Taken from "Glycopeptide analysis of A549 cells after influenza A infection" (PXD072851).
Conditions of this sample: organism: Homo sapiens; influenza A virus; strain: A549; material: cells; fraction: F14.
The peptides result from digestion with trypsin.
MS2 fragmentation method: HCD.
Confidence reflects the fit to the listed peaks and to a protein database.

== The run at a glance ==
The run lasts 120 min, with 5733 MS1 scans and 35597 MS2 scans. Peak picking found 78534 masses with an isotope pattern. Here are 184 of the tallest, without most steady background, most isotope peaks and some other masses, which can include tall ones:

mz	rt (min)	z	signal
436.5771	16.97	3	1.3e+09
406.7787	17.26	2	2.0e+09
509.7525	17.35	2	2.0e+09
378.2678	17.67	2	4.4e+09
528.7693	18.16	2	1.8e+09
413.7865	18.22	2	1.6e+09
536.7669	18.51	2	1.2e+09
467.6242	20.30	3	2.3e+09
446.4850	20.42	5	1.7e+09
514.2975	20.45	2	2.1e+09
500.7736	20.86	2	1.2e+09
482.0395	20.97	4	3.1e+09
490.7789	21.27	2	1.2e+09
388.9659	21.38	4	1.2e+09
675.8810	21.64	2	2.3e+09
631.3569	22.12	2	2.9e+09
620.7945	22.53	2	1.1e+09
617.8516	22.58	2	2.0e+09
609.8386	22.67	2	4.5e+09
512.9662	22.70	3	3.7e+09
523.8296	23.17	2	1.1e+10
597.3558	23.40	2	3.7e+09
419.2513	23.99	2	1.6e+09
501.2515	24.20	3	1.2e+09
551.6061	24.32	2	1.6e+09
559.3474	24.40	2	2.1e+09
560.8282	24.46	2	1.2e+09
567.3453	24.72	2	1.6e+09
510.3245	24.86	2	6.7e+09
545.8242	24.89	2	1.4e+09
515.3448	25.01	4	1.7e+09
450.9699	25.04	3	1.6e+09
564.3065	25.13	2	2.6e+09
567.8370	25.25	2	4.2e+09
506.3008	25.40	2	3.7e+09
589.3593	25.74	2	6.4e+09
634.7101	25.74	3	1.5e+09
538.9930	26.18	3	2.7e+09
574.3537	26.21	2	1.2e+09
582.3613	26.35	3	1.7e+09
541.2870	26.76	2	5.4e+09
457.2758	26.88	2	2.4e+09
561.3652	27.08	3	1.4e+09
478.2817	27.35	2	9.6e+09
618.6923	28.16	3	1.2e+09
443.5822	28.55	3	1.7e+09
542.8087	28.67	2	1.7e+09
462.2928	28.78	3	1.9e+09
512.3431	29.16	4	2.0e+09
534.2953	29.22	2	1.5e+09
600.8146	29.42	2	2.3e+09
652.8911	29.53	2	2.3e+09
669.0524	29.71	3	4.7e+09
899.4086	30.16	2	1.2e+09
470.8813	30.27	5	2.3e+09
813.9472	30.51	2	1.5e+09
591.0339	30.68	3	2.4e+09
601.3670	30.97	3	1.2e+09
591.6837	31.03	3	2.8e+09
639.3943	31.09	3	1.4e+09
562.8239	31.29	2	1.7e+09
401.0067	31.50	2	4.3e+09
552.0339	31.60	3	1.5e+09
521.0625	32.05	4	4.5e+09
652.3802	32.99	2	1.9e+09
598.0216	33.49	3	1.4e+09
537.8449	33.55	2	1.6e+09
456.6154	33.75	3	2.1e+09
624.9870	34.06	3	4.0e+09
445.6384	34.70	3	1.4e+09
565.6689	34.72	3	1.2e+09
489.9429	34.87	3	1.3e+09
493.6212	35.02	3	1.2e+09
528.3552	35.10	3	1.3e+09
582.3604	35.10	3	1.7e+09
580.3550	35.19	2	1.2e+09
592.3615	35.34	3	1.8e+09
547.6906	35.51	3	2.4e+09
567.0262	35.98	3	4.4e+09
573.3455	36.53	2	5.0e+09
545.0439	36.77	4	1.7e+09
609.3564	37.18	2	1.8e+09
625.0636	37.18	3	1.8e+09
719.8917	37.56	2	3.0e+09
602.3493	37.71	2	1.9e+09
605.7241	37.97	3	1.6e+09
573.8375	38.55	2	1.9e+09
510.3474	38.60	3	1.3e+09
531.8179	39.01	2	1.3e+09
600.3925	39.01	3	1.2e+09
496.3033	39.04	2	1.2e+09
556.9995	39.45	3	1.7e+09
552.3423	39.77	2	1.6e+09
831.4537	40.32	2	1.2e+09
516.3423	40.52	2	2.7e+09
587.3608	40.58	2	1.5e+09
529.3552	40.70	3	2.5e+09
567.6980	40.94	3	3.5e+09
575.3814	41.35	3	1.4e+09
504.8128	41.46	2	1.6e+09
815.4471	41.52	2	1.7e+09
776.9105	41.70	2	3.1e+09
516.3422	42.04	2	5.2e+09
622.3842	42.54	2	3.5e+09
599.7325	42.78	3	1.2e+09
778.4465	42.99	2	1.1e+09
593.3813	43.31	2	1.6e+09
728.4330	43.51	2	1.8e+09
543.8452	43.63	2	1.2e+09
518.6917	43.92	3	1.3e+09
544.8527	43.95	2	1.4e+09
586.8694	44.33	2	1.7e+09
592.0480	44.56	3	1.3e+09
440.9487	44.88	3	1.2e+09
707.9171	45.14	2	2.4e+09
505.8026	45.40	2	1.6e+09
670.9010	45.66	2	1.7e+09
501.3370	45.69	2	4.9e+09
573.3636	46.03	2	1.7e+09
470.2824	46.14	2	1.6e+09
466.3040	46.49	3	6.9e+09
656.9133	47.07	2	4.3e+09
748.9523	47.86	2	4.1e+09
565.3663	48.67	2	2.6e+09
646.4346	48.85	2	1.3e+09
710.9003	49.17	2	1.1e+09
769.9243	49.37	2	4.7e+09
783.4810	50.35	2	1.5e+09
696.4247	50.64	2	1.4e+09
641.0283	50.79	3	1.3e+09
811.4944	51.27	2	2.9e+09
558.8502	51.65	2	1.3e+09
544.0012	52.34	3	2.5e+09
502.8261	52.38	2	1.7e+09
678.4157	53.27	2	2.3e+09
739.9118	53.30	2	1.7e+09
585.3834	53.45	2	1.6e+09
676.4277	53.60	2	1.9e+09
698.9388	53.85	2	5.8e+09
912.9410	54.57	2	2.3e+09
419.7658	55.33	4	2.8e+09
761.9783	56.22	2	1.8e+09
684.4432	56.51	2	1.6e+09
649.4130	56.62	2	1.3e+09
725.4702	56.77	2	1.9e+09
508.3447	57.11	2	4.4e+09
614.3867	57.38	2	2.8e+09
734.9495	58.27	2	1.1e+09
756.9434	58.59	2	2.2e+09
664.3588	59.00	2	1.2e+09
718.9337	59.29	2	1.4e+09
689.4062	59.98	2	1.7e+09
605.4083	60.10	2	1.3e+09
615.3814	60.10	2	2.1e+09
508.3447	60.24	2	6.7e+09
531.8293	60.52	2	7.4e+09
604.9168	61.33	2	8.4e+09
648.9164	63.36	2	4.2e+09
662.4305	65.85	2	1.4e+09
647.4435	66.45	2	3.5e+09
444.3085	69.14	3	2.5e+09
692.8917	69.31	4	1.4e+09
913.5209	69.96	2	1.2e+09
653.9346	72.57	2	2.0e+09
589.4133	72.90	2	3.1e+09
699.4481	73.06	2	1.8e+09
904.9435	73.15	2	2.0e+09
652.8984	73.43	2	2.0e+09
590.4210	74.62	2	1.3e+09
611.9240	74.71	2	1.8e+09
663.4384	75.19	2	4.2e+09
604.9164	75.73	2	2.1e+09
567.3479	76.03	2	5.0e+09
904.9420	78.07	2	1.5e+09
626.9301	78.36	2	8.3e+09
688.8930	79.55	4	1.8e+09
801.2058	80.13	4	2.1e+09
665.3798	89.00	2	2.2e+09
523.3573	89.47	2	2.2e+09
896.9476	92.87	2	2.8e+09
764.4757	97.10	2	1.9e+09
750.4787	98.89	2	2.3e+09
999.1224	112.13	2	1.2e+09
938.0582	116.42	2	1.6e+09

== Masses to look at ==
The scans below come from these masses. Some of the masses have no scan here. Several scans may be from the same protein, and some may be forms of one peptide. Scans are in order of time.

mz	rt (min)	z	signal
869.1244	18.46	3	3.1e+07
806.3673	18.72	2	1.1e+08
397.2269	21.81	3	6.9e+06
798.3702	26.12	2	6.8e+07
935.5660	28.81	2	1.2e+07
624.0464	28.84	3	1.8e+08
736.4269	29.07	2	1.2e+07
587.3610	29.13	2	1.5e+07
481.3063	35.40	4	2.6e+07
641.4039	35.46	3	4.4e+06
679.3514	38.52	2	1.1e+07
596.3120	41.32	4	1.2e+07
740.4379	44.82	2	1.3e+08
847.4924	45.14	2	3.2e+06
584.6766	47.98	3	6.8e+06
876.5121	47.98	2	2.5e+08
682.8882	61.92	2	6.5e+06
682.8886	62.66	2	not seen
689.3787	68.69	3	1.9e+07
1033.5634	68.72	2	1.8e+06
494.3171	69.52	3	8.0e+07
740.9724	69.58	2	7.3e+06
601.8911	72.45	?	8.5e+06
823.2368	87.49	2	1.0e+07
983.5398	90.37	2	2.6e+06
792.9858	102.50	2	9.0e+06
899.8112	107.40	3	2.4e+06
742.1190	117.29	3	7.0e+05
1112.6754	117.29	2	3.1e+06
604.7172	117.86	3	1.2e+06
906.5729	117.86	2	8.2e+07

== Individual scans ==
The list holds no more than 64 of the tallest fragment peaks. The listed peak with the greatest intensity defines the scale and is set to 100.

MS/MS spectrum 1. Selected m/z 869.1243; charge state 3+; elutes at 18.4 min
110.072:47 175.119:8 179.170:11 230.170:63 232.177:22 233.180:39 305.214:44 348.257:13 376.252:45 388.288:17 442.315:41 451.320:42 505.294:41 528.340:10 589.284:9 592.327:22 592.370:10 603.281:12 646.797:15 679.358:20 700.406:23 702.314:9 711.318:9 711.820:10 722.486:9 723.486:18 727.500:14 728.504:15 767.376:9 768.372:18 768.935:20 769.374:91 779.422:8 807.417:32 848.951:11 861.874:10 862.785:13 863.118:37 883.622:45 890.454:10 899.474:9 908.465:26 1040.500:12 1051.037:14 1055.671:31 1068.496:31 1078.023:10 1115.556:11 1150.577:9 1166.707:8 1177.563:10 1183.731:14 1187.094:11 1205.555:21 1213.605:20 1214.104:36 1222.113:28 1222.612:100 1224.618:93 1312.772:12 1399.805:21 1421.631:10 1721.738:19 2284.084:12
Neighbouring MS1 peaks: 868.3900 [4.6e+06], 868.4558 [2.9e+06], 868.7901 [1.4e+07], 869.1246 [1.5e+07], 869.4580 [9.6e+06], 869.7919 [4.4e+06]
Assigned peaks: y1 451.320, y2 883.622, y2²⁺ 442.315, y4 1055.671, y4²⁺ 528.340, y5 1183.731, y5²⁺ 592.370, y6 1312.772, y7 1399.805, y7²⁺ 700.406, y8²⁺ 768.935, y9²⁺ 848.951, y10²⁺ 899.474, b1 376.252, b2 505.294, b3 592.327, b4 679.358, b5 807.417, b6 908.465, b7 1068.496, b8 1205.555, b8²⁺ 603.281, b9²⁺ 646.797, b10 1421.631, b10²⁺ 711.318, b13 1721.738, y5-NH3 1166.707, b6-H2O 890.454, b10-H2O²⁺ 702.314, a1 348.257, a5 779.422, a7 1040.500, a8 1177.563, prec-H2O³⁺ 862.785, prec-NH3³⁺ 863.118, imm(H) 110.072, tag ion 305.214, b10²⁺ isotope 711.820
Match: (tmtpro)-AESSQTC(cam)HSEQGDK(tmtpro)K(tmtpro) isolated at M+1 [almost certain]
From: ATP-dependent DNA helicase Q1 (RECQL, P46063)

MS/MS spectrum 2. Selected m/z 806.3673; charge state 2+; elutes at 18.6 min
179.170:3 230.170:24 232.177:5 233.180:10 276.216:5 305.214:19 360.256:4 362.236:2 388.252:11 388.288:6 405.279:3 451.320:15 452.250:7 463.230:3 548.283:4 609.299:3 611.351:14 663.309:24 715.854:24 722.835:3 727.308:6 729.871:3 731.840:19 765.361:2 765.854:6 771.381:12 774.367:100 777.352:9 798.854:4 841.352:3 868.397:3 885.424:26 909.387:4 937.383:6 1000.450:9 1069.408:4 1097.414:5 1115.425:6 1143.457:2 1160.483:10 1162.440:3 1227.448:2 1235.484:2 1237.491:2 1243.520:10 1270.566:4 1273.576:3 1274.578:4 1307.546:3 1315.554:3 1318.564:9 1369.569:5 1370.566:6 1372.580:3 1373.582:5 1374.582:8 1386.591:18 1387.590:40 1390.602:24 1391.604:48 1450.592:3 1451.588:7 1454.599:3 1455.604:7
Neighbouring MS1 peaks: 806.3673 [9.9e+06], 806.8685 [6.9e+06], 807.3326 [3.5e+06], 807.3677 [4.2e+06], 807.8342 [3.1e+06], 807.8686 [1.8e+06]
Assigned peaks: y1 451.320, y2 611.351, y3 771.381, y4 885.424, y5 1000.450, y6 1160.483, b1 452.250, b3 727.308, b4 841.352, y4-NH3 868.397, y6-NH3 1143.457, b2-CH4SO 548.283, b3-CH4SO 663.309, b4-CH4SO 777.352, b5-CH4SO 937.383, b6-CH4SO 1097.414, prec-CH4SO²⁺ 774.367, tag ion 305.214
Match: (tmtpro)-M(ox)C(cam)DNC(cam)C(cam)K(tmtpro) [almost certain]
From: ATP-dependent DNA helicase Q1 (RECQL, P46063)

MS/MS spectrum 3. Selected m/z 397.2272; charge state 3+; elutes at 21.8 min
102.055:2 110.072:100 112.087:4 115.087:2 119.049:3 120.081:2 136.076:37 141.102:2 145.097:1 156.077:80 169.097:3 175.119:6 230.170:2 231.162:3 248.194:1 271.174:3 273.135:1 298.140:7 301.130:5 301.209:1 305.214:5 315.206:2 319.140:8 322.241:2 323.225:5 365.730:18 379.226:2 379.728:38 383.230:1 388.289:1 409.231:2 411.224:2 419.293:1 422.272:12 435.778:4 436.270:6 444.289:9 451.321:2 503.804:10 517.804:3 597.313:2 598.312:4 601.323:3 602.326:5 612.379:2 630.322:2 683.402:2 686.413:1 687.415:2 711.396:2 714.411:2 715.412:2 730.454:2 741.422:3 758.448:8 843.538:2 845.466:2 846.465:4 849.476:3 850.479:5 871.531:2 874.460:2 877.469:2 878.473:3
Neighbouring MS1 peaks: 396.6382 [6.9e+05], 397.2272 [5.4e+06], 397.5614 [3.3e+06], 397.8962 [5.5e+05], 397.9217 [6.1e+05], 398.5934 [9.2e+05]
Assigned peaks: y1 156.077, y2 319.140, b1²⁺ 231.162, b3²⁺ 315.206, b4 758.448, b4²⁺ 379.728, b5 871.531, b5²⁺ 436.270, b6²⁺ 517.804, y2-H2O 301.130, b2-NH3²⁺ 271.174, b3-NH3 612.379, b4-NH3 741.422, a4 730.454, a5 843.538, internal PA-CO 141.102, internal PA 169.097, internal PAE 298.140, internal PAEI 411.224, imm(E) 102.055, imm(H) 110.072, imm(R-NH3) 112.087, imm(Y) 136.076, tag ion 305.214
Match: (tmtpro)-RPAEIYH [highly likely]
From: Large ribosomal subunit protein uL22m (MRPL22, Q9NWU5)

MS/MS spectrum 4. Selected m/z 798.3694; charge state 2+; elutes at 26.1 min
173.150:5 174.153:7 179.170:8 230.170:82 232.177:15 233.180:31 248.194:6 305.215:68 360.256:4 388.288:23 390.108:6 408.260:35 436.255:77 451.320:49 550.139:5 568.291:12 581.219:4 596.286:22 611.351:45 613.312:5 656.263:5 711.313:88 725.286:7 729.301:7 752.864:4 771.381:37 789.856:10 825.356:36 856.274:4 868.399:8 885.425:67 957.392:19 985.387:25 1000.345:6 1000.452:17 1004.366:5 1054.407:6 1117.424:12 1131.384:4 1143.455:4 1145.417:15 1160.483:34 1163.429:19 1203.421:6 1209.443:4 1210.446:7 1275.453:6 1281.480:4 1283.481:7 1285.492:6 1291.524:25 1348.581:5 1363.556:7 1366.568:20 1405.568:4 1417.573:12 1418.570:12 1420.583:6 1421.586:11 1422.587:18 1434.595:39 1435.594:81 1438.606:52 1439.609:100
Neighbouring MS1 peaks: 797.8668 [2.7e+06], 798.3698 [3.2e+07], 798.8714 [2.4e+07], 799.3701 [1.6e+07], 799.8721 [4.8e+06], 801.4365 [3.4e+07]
Against scan 2, the neutral mass is about 16.00 Da lighter. Recurring here: that scan's y1, y2, y3, y4, y5 and y6. Moved by the same mass: scan 2's b1 to 436.255, b3 to 711.313, b4 to 825.356.
Assigned peaks: y1 451.320, y2 611.351, y3 771.381, y4 885.425, y5 1000.452, y6 1160.483, b1 436.255, b2 596.286, b3 711.313, b4 825.356, b5 985.387, b6 1145.417, y4-NH3 868.399, y6-NH3 1143.455, a1 408.260, a2 568.291, a5 957.392, a6 1117.424, prec-NH3²⁺ 789.856, internal C(cam)DN 390.108, internal C(cam)DNC(cam) 550.139, tag ion 305.215
Match: (tmtpro)-MC(cam)DNC(cam)C(cam)K(tmtpro) [almost certain]
From: ATP-dependent DNA helicase Q1 (RECQL, P46063)

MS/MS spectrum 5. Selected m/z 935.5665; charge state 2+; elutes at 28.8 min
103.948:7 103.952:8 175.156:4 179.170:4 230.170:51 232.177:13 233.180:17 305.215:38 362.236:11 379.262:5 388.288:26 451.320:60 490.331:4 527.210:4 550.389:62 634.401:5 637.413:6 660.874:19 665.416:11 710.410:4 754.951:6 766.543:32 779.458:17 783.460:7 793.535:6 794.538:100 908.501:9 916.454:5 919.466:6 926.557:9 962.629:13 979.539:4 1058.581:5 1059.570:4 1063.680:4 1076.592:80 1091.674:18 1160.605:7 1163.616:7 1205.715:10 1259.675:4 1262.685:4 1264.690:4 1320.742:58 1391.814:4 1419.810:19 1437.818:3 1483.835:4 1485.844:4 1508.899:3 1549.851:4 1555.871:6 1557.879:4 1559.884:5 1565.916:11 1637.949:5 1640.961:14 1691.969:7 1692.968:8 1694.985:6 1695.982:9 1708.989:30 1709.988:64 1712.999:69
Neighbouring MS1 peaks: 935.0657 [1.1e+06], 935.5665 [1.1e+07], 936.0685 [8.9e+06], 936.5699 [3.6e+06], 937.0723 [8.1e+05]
Assigned peaks: y1 451.320, y2 550.389, y3 665.416, y4 779.458, y5 908.501, y6 979.539, y7 1076.592, y8 1508.899, y8²⁺ 754.951, b1 362.236, b2 794.538, b4 962.629, b5 1091.674, b6 1205.715, b7 1320.742, b7²⁺ 660.874, b8 1419.810, b8²⁺ 710.410, y7-H2O 1058.581, y7-NH3 1059.570, a2 766.543, a5 1063.680, a8 1391.814, prec-H2O²⁺ 926.557, internal PAEND 527.210, tag ion 305.215
Match: (tmtpro)-GK(tmtpro)PAENDVK(tmtpro) [almost certain]
From: Ubiquitin-like domain-containing CTD phosphatase 1 (UBLCP1, Q8WVY7)

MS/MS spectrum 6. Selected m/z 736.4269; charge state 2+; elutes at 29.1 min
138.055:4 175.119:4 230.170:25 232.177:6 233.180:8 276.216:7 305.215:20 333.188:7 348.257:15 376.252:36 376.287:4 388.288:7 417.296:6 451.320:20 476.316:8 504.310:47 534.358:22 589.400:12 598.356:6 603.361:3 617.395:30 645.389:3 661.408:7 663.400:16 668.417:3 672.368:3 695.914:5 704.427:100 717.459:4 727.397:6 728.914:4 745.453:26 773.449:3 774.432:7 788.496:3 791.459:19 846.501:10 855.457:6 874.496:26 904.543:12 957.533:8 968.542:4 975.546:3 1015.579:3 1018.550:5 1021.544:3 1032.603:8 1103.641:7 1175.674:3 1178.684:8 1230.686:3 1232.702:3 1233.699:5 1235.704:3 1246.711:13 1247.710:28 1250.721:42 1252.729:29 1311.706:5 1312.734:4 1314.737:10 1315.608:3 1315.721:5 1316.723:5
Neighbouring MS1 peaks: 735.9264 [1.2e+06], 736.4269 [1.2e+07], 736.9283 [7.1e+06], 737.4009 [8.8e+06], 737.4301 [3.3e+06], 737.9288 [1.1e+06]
Assigned peaks: y1 451.320, y2 598.356, y3 727.397, y4 855.457, y5 968.542, b1 376.252, b2 504.310, b3 617.395, b4 745.453, b5 874.496, y2-CH4SO 534.358, y3-CH4SO 663.400, y4-CH4SO 791.459, y5-CH4SO 904.543, y6-CH4SO 1032.603, b6-CH4SO 957.533, a1 348.257, a2 476.316, a3 589.400, a4 717.459, a5 846.501, prec-CH4SO²⁺ 704.427, tag ion 305.215
Match: (tmtpro)-AQLQEM(ox)K(tmtpro) [about even] / (tmtpro)-AQIQEM(ox)K(tmtpro) [less likely]
From: Golgin subfamily A member 1 (GOLGA1, Q92805) (or a close relative)

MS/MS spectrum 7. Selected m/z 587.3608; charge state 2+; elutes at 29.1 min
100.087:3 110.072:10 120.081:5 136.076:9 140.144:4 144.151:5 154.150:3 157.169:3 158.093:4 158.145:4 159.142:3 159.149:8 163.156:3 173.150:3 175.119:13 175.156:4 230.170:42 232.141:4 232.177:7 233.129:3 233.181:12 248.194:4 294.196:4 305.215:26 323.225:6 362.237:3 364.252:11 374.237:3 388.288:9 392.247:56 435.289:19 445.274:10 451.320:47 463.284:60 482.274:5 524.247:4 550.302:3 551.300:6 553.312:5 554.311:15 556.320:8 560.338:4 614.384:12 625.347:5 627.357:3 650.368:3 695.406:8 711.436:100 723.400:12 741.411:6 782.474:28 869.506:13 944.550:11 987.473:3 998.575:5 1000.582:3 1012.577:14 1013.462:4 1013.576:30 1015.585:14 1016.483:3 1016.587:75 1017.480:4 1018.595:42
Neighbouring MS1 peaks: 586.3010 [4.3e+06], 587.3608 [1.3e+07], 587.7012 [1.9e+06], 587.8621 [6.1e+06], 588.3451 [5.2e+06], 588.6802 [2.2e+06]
Assigned peaks: no assignments
Match: no reliable match

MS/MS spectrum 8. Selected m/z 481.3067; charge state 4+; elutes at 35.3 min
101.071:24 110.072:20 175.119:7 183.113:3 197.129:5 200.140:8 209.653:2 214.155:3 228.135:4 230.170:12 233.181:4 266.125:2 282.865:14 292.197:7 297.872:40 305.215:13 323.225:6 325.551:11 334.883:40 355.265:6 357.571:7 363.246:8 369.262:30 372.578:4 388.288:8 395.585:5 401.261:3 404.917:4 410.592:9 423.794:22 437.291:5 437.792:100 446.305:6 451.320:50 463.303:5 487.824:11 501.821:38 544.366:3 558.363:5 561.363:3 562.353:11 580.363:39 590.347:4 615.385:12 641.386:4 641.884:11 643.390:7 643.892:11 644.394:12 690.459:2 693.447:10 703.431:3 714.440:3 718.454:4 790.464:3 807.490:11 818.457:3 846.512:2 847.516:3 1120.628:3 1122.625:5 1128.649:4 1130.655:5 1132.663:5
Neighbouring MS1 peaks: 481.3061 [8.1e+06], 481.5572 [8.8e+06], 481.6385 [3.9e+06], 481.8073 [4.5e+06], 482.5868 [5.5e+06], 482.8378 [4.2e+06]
Assigned peaks: y1 451.320, y2 580.363, y3 693.447, y4 807.490, b1²⁺ 369.262, b2²⁺ 437.792, b2³⁺ 292.197, b3²⁺ 501.821, b3³⁺ 334.883, b4²⁺ 558.363, b4³⁺ 372.578, b5²⁺ 615.385, b5³⁺ 410.592, y2-H2O 562.353, y4-NH3 790.464, internal IN-CO 200.140, internal IN 228.135, internal HQ 266.125, imm(Q) 101.071, imm(H) 110.072, tag ion 305.215
Match: (tmtpro)-K(tmtpro)HQINIEK(tmtpro) [almost certain]
From: Syntaxin-17 (STX17, P56962)

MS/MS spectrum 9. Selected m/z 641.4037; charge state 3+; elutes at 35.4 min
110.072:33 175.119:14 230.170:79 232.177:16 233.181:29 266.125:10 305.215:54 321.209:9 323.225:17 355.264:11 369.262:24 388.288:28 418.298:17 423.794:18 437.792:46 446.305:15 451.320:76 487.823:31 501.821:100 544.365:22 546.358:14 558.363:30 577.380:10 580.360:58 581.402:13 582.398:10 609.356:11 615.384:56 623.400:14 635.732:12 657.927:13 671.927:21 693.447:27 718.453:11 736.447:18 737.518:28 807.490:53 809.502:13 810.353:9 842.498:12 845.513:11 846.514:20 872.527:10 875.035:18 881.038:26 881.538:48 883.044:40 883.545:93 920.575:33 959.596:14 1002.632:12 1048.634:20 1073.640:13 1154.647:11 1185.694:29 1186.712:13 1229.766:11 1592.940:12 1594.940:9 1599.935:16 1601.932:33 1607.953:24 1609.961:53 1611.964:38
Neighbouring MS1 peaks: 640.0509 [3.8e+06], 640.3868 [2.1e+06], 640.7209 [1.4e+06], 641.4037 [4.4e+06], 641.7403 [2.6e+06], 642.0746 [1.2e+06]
The same neutral mass as scan 8, at another charge and at about the same time. The peaks in common include that scan's b2²⁺, b3²⁺, b4²⁺, b5²⁺, y1, y2, y3 and y4.
Assigned peaks: y1 451.320, y2 580.360, y3 693.447, y4 807.490, y5 920.575, y6 1048.634, y7 1185.694, b1 737.518, b1²⁺ 369.262, b2²⁺ 437.792, b3 1002.632, b3²⁺ 501.821, b4²⁺ 558.363, b5 1229.766, b5²⁺ 615.384, b6²⁺ 671.927, b7²⁺ 736.447, prec-NH3³⁺ 635.732, internal HQ 266.125, imm(H) 110.072, tag ion 305.215
Match: (tmtpro)-K(tmtpro)HQINIEK(tmtpro) [almost certain]
From: Syntaxin-17 (STX17, P56962)

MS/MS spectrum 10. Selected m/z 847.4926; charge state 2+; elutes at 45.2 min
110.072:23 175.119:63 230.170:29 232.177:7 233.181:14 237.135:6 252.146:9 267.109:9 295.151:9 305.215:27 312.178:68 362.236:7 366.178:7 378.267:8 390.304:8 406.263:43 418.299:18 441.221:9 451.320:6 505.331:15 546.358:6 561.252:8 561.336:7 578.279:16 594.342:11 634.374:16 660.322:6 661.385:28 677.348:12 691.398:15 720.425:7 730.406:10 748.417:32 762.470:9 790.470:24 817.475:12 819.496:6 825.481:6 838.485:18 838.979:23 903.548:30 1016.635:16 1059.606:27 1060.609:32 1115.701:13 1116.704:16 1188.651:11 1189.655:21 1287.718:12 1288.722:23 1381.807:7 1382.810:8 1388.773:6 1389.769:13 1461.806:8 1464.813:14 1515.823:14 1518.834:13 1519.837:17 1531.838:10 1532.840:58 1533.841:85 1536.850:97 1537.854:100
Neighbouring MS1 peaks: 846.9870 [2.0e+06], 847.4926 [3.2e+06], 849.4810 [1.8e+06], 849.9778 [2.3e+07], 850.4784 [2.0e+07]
Assigned peaks: y1 175.119, y2 312.178, y3 441.221, y4 578.279, y5 677.348, y9 1059.606, y10 1188.651, y11 1287.718, b1 406.263, b2 505.331, b3 634.374, b4 691.398, b5 790.470, b6 903.548, b7 1016.635, b8 1115.701, b10 1381.807, y2-NH3 295.151, y4-NH3 561.252, y5-NH3 660.322, a1 378.267, a5 762.470, prec-NH3²⁺ 838.485, internal VHE 366.178, imm(H) 110.072, tag ion 305.215, prec-NH3²⁺ isotope 838.979, y9 isotope 1060.609, b8 isotope 1116.704, y10 isotope 1189.655, y11 isotope 1288.722, b10 isotope 1382.810
Match: (tmtpro)-TVEGVLIVHEHR isolated at M+1 [almost certain]
From: Cleavage and polyadenylation specificity factor subunit 5 (NUDT21, O43809)

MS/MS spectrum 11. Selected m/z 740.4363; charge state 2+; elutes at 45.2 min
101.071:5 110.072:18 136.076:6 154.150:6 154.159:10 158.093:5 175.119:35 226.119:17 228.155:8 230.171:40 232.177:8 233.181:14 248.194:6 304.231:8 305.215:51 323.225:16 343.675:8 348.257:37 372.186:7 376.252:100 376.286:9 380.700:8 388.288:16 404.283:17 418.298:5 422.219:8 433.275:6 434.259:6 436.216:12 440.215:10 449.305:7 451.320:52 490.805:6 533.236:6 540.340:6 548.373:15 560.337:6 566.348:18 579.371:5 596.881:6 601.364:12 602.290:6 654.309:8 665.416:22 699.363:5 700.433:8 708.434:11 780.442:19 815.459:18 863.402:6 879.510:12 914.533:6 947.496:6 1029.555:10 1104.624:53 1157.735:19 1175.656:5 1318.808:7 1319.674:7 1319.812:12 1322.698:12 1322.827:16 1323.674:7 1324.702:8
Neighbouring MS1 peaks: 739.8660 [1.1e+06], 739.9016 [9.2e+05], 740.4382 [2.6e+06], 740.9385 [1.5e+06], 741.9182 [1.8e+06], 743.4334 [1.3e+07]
Assigned peaks: y1 451.320, y2 566.348, y3 665.416, y4 780.442, y5 879.510, y7 1104.624, b1 376.252, b3 601.364, b4 700.433, b5 815.459, b6 914.533, b7 1029.555, a1 348.257, internal PQVD 440.215, internal PQVDVD 654.309, imm(Q) 101.071, tag ion 305.215
Match: (tmtpro)-APQVDVDK(tmtpro) [almost certain]
From: Glycine--tRNA ligase (GARS1, P41250)

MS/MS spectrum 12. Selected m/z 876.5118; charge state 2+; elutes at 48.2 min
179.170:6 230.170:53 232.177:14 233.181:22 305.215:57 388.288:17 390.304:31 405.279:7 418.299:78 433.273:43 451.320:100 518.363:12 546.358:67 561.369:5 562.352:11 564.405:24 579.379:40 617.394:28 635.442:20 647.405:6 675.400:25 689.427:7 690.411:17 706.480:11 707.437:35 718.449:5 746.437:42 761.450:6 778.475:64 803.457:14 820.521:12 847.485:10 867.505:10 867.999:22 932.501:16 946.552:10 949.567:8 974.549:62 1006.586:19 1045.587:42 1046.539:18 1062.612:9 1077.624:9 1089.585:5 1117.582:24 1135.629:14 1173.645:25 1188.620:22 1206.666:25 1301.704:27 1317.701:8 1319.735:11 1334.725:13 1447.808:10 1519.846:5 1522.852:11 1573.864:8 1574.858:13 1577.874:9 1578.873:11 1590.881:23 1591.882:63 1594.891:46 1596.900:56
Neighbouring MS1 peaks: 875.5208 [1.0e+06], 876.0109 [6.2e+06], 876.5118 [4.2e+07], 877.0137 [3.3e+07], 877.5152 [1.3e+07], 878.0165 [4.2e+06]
Assigned peaks: y1 451.320, y2 564.405, y3 635.442, y4 706.480, y5 820.521, y6 949.567, y7 1077.624, y8 1206.666, b1 433.273, b2 546.358, b3 675.400, b4 803.457, b5 932.501, b6 1046.539, b7 1117.582, b8 1188.620, b9 1301.704, a1 405.279, a2 518.363, a3 647.405, a7 1089.585, prec-H2O²⁺ 867.505, prec-NH3²⁺ 867.999, tag ion 305.215
Match: (tmtpro)-QLEQENAALK(tmtpro) [almost certain]
From: Golgin subfamily A member 1 (GOLGA1, Q92805)

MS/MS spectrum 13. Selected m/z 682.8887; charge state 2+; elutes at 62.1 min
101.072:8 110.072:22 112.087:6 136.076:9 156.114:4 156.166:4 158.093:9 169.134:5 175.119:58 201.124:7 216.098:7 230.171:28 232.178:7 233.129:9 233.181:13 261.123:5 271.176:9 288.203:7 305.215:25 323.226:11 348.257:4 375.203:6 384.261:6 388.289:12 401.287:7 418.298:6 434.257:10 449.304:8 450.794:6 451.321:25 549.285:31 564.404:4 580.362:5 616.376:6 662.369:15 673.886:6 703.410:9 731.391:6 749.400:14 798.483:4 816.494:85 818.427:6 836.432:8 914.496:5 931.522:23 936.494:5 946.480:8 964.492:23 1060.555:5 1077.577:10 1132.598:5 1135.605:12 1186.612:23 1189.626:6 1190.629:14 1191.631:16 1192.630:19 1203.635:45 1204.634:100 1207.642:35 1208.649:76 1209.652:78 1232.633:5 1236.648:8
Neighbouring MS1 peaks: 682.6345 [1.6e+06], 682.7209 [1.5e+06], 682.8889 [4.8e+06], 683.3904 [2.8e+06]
Assigned peaks: y1 175.119, y2 288.203, y3 401.287, y5 616.376, y6 703.410, y7 816.494, y8 931.522, b1 434.257, b2 549.285, b3 662.369, b4 749.400, b5 836.432, b6 964.492, b7 1077.577, y1-NH3 158.093, y2-NH3 271.176, y3-NH3 384.261, y7-H2O 798.483, y8-NH3 914.496, b4-H2O 731.391, b5-H2O 818.427, b6-H2O 946.480, b7-NH3 1060.555, a6 936.494, prec-H2O²⁺ 673.886, imm(Q) 101.072, imm(R-NH3) 112.087, tag ion 305.215
Match: (tmtpro)-EDLSSQLLR [almost certain]
From: Golgin subfamily A member 1 (GOLGA1, Q92805)

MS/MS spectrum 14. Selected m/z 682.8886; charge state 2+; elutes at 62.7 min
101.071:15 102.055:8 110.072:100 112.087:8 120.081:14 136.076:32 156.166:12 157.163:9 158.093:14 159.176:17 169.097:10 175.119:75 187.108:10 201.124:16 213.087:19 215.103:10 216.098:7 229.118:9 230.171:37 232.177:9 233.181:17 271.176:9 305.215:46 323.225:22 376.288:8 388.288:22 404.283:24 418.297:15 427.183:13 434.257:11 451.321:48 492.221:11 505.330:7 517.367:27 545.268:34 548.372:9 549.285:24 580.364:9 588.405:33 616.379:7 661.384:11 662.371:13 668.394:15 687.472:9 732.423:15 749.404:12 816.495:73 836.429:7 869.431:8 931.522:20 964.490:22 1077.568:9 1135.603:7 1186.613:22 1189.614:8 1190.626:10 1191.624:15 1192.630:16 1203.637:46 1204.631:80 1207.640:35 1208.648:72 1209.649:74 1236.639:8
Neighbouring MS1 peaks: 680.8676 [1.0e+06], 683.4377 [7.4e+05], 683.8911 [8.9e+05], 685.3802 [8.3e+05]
Same precursor as scan 13. Shared peaks include scan 13's b4, b5, b6, b7, y1, y5, y7 and y8.
Assigned peaks: y1 175.119, y5 616.379, y7 816.495, y8 931.522, b1 434.257, b2 549.285, b3 662.371, b4 749.404, b5 836.429, b6 964.490, b7 1077.568, y1-NH3 158.093, y2-NH3 271.176, imm(Q) 101.071, imm(E) 102.055, imm(R-NH3) 112.087, tag ion 305.215
Match: (tmtpro)-EDLSSQLLR [almost certain]
From: Golgin subfamily A member 1 (GOLGA1, Q92805)

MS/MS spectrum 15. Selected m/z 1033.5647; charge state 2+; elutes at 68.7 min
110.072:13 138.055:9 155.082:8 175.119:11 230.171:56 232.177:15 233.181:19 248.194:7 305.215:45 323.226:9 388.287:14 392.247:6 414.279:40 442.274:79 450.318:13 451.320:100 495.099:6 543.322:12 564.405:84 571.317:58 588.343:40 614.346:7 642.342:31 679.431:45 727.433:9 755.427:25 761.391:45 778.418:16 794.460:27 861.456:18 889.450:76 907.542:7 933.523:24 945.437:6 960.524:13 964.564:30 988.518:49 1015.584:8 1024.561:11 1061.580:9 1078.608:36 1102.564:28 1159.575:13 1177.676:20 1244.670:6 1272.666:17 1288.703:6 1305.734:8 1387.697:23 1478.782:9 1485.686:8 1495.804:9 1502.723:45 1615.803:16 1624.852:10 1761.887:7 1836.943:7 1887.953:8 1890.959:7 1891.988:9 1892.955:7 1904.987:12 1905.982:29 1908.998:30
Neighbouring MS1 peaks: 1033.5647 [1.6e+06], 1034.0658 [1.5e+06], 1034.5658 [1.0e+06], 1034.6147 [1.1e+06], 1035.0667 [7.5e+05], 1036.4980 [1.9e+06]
Assigned peaks: y1 451.320, y2 564.405, y3 679.431, y4 794.460, y5 907.542, y6 964.564, y7 1078.608, y8 1177.676, y9 1305.734, y10 1495.804, y11 1624.852, b1 442.274, b2 571.317, b3 761.391, b4 889.450, b5 988.518, b6 1102.564, b7 1159.575, b8 1272.666, b9 1387.697, b10 1502.723, b11 1615.803, y7-NH3 1061.580, y9-NH3 1288.703, y10-NH3 1478.782, b10-NH3 1485.686, a1 414.279, a2 543.322, a4 861.456, a5 960.524, a8 1244.670, prec-H2O²⁺ 1024.561, imm(H) 110.072, tag ion 305.215
Match: (tmtpro)-HEW(kyn)QVNGLDDIK(tmtpro) [highly likely]
From: Cofilin-2 (CFL2, Q9Y281)

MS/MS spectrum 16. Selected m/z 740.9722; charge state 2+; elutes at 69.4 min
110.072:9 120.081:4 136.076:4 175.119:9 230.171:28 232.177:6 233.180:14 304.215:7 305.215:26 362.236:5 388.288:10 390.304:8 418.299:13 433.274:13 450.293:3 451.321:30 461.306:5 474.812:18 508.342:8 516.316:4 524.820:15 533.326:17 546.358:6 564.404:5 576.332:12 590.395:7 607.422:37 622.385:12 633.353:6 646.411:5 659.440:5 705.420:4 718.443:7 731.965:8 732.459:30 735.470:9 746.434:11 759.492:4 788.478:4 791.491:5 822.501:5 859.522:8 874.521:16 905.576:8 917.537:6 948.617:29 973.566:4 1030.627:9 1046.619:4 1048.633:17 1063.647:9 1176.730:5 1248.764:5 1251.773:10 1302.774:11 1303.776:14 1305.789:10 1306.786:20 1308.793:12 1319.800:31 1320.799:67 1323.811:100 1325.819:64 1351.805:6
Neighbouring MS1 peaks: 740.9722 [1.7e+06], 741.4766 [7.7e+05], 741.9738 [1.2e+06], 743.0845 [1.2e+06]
Assigned peaks: y1 451.321, y2 607.422, y5 948.617, y5²⁺ 474.812, y6 1063.647, b1 418.299, b2 533.326, b3 646.411, b4 759.492, b5 874.521, b6 1030.627, y2-NH3 590.395, y3-NH3 705.420, y6-NH3 1046.619, a1 390.304, prec-H2O²⁺ 731.965, prec-NH3²⁺ 732.459, tag ion 305.215
Match: (tmtpro)-IDLLDRK(tmtpro) [almost certain]
From: Tyrosine--tRNA ligase, cytoplasmic (YARS1, P54577)

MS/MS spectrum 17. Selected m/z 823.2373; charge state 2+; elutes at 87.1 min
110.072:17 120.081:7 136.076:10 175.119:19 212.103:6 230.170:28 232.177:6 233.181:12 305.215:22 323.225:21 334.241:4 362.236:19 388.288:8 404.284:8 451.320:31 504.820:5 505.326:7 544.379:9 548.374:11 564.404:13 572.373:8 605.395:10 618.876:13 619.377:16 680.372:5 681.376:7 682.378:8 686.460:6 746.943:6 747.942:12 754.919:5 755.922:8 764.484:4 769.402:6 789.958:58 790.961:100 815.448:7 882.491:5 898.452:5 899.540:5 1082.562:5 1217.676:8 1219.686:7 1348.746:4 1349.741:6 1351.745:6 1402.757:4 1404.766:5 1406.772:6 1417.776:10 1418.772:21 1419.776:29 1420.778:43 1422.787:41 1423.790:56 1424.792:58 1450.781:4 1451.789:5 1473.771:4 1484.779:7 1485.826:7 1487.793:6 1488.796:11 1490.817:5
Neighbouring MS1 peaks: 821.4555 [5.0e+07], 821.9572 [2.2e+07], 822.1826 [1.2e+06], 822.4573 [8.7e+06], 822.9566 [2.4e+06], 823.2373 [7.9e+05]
Assigned peaks: no assignments
Match: no peptide assigned

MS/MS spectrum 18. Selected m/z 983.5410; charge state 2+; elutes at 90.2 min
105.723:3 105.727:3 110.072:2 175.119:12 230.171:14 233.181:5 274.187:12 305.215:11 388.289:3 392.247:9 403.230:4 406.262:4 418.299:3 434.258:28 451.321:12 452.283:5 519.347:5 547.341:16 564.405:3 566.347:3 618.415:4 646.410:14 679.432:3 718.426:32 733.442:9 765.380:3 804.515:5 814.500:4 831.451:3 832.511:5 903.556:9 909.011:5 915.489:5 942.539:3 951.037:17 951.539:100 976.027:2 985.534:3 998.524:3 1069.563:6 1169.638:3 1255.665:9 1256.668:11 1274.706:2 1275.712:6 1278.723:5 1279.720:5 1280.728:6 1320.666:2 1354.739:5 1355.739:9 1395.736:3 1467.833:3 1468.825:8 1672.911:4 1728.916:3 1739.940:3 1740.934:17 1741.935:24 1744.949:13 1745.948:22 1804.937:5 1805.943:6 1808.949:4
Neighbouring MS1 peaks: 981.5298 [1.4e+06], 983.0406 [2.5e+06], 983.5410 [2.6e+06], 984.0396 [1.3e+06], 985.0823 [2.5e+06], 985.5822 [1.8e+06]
Assigned peaks: y1 175.119, y2 274.187, y3 403.230, y8 915.489, b1 434.258, b2 547.341, b3 646.410, b4 733.442, b5 832.511, b6 903.556, y9-CH4SO 998.524, y10-CH4SO 1069.563, y12-CH4SO 1255.665, y13-CH4SO 1354.739, b5-H2O 814.500, a1 406.262, a2 519.347, a3 618.415, a5 804.515, prec-CH4SO²⁺ 951.037, tag ion 305.215, prec-CH4SO²⁺ isotope 951.539, y12-CH4SO isotope 1256.668, y13-CH4SO isotope 1355.739
Match: (tmtpro)-EIVSVAM(ox)AQALEEVR isolated at M+1 [almost certain]
From: Golgin subfamily A member 1 (GOLGA1, Q92805)

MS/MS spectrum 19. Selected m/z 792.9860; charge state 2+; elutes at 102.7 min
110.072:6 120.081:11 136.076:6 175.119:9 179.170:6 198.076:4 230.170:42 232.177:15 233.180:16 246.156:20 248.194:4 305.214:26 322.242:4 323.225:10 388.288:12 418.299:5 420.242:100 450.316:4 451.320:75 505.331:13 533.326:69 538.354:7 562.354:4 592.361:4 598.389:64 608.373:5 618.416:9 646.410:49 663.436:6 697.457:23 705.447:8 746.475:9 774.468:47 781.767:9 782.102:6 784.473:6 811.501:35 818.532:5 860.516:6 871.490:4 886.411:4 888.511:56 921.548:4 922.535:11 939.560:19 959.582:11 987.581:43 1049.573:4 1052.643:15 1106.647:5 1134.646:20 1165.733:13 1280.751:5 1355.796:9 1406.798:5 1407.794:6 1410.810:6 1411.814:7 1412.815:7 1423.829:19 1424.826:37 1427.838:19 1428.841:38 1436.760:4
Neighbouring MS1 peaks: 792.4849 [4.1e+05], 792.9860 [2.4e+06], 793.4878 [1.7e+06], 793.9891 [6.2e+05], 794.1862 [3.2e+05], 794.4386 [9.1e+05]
Assigned peaks: y1 451.320, y2 598.389, y3 697.457, y4 811.501, y5 939.560, y6 1052.643, y7 1165.733, b1 420.242, b2 533.326, b3 646.410, b4 774.468, b5 888.511, b6 987.581, b7 1134.646, y5-NH3 922.535, b5-NH3 871.490, a2 505.331, a3 618.416, a4 746.475, a5 860.516, a6 959.582, a7 1106.647, prec-NH3²⁺ 784.473, imm(F) 120.081, tag ion 305.214
Match: (tmtpro)-DILQNVFK(tmtpro) [almost certain]
From: ATP-dependent DNA helicase Q1 (RECQL, P46063)

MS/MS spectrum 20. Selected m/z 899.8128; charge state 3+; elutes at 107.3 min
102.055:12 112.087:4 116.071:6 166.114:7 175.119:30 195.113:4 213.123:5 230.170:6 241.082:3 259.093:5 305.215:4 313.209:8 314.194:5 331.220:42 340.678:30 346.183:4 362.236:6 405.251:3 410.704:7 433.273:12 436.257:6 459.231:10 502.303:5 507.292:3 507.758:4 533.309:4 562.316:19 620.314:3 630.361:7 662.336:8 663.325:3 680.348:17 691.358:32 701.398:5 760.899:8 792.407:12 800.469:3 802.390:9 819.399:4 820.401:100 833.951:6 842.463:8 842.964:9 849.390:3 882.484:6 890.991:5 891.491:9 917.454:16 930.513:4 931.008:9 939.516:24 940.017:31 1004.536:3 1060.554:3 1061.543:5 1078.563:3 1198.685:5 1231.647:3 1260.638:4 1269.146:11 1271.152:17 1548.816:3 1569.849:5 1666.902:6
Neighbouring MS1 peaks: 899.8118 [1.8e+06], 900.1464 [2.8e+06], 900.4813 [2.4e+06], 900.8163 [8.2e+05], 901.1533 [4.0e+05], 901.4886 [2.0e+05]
Assigned peaks: y1 175.119, y2 331.220, y2²⁺ 166.114, y5 680.348, y5²⁺ 340.678, y9 1078.563, y15²⁺ 842.463, y16²⁺ 890.991, y17²⁺ 939.516, b1 362.236, b2 433.273, b3 562.316, b4 691.358, b5 820.401, b6 917.454, y2-H2O 313.209, y2-NH3 314.194, y5-H2O 662.336, y5-NH3 663.325, y7-NH3 849.390, y9-H2O 1060.554, y9-NH3 1061.543, y11-NH3 1231.647, y14-NH3 1569.849, y15-NH3 1666.902, y15-NH3²⁺ 833.951, y16-NH3²⁺ 882.484, y17-H2O²⁺ 930.513, y17-NH3²⁺ 931.008, b5-H2O 802.390, a5 792.407, internal PP 195.113, internal EE-H2O 241.082, internal EE 259.093, internal PPPL 405.251, internal PPLQ 436.257, internal PPPPL 502.303, internal PPLQA 507.292, internal PPPLQ 533.309, internal PPPPLQ 630.361, imm(E) 102.055, imm(R-NH3) 112.087, tag ion 305.215, y15²⁺ isotope 842.964, y16²⁺ isotope 891.491, y17²⁺ isotope 940.017
Match: (tmtpro)-GAEEEPPPPLQAVLVADSFDRR [almost certain]
From: Translation initiation factor eIF2B subunit epsilon (EIF2B5, Q13144)

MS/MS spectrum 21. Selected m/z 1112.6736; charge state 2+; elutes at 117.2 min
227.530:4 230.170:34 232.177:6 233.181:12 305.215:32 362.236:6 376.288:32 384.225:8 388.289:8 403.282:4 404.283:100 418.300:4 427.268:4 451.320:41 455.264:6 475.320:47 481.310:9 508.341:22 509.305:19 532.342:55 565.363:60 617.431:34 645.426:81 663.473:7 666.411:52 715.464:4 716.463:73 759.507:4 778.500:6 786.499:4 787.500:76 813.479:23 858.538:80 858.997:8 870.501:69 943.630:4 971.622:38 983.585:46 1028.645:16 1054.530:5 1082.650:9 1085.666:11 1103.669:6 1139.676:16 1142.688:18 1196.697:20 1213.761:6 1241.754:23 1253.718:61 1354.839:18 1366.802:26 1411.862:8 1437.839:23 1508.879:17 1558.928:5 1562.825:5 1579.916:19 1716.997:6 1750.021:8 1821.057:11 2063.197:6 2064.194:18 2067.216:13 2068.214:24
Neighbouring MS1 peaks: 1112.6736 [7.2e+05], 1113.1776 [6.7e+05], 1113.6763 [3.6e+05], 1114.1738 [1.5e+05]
Assigned peaks: y1 451.320, y2 508.341, y3 565.363, y4 666.411, y5 813.479, y6 870.501, y7 983.585, y8 1082.650, y9 1139.676, y10 1196.697, y11 1253.718, y12 1366.802, y13 1437.839, y14 1508.879, y15 1579.916, y17 1750.021, y18 1821.057, b1 404.283, b2 475.320, b3 532.342, b4 645.426, b5 716.463, b6 787.500, b7 858.538, b8 971.622, b9 1028.645, b10 1085.666, b11 1142.688, b12 1241.754, b13 1354.839, b14 1411.862, b15 1558.928, b17 1716.997, a1 376.288, a4 617.431, a6 759.507, a8 943.630, a12 1213.761, prec-H2O²⁺ 1103.669, tag ion 305.215
Match: (tmtpro)-VAGIAAALGGGVLGFTGGK(tmtpro) [almost certain]
From: Syntaxin-17 (STX17, P56962)

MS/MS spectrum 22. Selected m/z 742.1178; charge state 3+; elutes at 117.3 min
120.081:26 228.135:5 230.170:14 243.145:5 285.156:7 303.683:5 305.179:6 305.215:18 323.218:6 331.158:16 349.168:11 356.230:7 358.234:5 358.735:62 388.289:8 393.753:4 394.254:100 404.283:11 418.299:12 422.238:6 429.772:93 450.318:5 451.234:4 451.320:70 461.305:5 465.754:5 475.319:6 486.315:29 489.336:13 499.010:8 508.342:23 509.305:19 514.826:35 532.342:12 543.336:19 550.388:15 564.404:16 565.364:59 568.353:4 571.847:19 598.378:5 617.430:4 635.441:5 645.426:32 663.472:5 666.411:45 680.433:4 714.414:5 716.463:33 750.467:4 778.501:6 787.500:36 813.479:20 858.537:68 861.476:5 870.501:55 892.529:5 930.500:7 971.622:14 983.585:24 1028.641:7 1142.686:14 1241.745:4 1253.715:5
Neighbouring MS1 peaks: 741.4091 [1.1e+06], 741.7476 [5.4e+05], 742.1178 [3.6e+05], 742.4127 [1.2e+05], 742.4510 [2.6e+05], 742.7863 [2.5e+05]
The same neutral mass as scan 21, in a different charge state and at about the same time. Recurring here: that scan's y1, y2, y3, y4, y5, y6, y7 and y11.
Assigned peaks: y1 451.320, y2 508.342, y3 565.364, y4 666.411, y5 813.479, y6 870.501, y7 983.585, y11 1253.715, b1 404.283, b2 475.319, b3 532.342, b4 645.426, b5 716.463, b6 787.500, b7 858.537, b8 971.622, b9 1028.641, b11 1142.686, b12 1241.745, a4 617.430, internal LGG 228.135, internal LGGG 285.156, imm(F) 120.081, tag ion 305.215
Match: (tmtpro)-VAGIAAALGGGVLGFTGGK(tmtpro) [almost certain]
From: Syntaxin-17 (STX17, P56962)

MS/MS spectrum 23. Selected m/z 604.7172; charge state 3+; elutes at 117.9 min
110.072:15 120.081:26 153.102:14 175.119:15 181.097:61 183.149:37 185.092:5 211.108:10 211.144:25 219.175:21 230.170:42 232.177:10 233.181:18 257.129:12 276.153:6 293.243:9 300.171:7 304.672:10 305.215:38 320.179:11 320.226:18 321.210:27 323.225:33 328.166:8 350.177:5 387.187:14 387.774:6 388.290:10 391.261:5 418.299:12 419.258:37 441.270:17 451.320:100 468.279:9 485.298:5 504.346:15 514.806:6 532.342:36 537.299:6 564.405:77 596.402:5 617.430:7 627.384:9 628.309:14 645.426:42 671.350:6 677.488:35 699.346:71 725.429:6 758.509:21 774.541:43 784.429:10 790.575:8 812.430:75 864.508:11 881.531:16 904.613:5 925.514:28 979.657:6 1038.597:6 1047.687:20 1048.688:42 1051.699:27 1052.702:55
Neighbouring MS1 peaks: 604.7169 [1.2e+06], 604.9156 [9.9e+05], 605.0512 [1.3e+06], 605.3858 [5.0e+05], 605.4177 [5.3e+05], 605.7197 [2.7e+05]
Assigned peaks: y1 451.320, y2 564.405, y3 677.488, y4 774.541, y4²⁺ 387.774, b1 468.279, b2 628.309, b3 699.346, b4 812.430, b5 925.514, b6 1038.597, a3 671.350, tag ion 305.215
Match: (tmtpro)-YC(cam)ALLLPLLK(tmtpro) [almost certain]
From: Translation initiation factor eIF2B subunit epsilon (EIF2B5, Q13144)

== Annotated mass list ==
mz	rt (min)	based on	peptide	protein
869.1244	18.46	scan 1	(tmtpro)-AESSQTC(cam)HSEQGDK(tmtpro)K(tmtpro) isolated at M+1	RECQL
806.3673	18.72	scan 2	(tmtpro)-M(ox)C(cam)DNC(cam)C(cam)K(tmtpro)	RECQL
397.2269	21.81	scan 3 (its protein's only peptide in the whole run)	(tmtpro)-RPAEIYH	MRPL22 (rests on one peptide)
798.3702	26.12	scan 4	(tmtpro)-MC(cam)DNC(cam)C(cam)K(tmtpro)	RECQL
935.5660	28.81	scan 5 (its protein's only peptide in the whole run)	(tmtpro)-GK(tmtpro)PAENDVK(tmtpro)	UBLCP1 (rests on one peptide)
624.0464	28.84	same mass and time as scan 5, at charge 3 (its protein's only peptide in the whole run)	(tmtpro)-GK(tmtpro)PAENDVK(tmtpro)	UBLCP1 (rests on one peptide)
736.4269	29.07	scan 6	(tmtpro)-AQLQEM(ox)K(tmtpro) (I or L uncertain)	GOLGA1 (or a close relative)
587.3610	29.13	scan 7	no label	-
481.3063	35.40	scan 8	(tmtpro)-K(tmtpro)HQINIEK(tmtpro)	STX17
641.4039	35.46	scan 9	(tmtpro)-K(tmtpro)HQINIEK(tmtpro)	STX17
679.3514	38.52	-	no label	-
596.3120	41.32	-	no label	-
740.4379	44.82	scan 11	(tmtpro)-APQVDVDK(tmtpro)	GARS1
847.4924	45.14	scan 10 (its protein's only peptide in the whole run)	(tmtpro)-TVEGVLIVHEHR isolated at M+1	NUDT21 (rests on one peptide)
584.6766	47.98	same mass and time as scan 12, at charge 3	(tmtpro)-QLEQENAALK(tmtpro)	GOLGA1
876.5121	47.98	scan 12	(tmtpro)-QLEQENAALK(tmtpro)	GOLGA1
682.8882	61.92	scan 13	(tmtpro)-EDLSSQLLR	GOLGA1
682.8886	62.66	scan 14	(tmtpro)-EDLSSQLLR	GOLGA1
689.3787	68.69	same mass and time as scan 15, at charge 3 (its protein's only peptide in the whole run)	(tmtpro)-HEW(kyn)QVNGLDDIK(tmtpro)	CFL2 (rests on one peptide)
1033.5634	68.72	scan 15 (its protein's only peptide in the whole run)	(tmtpro)-HEW(kyn)QVNGLDDIK(tmtpro)	CFL2 (rests on one peptide)
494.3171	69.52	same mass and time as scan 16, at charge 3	(tmtpro)-IDLLDRK(tmtpro)	YARS1
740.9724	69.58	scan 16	(tmtpro)-IDLLDRK(tmtpro)	YARS1
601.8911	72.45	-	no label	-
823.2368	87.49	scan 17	no label	-
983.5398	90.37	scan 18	(tmtpro)-EIVSVAM(ox)AQALEEVR isolated at M+1	GOLGA1
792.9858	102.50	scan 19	(tmtpro)-DILQNVFK(tmtpro)	RECQL
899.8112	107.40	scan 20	(tmtpro)-GAEEEPPPPLQAVLVADSFDRR	EIF2B5
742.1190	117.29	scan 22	(tmtpro)-VAGIAAALGGGVLGFTGGK(tmtpro)	STX17
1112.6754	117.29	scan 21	(tmtpro)-VAGIAAALGGGVLGFTGGK(tmtpro)	STX17
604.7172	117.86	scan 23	(tmtpro)-YC(cam)ALLLPLLK(tmtpro)	EIF2B5
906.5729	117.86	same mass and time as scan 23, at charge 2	(tmtpro)-YC(cam)ALLLPLLK(tmtpro)	EIF2B5

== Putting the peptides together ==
- Scans 1, 2, 4 and 19: 3 peptides of ATP-dependent DNA helicase Q1 (RECQL, P46063). These scans cover residues 81-88, 474-480 and 600-614 of its 649 residues.
- Scans 6, 12, 13, 14 and 18: 4 peptides of Golgin subfamily A member 1 (GOLGA1, Q92805). These scans cover residues 54-62, 151-157, 439-448 and 476-490 of its 767 residues. 1 of the peptides could also come from a close relative.
- Scans 8, 9, 21 and 22: 2 peptides of Syntaxin-17 (STX17, P56962). These scans cover residues 34-41 and 255-273 of its 302 residues.
- Scans 20 and 23: 2 peptides of Translation initiation factor eIF2B subunit epsilon (EIF2B5, Q13144). These scans cover residues 34-55 and 617-626 of its 721 residues.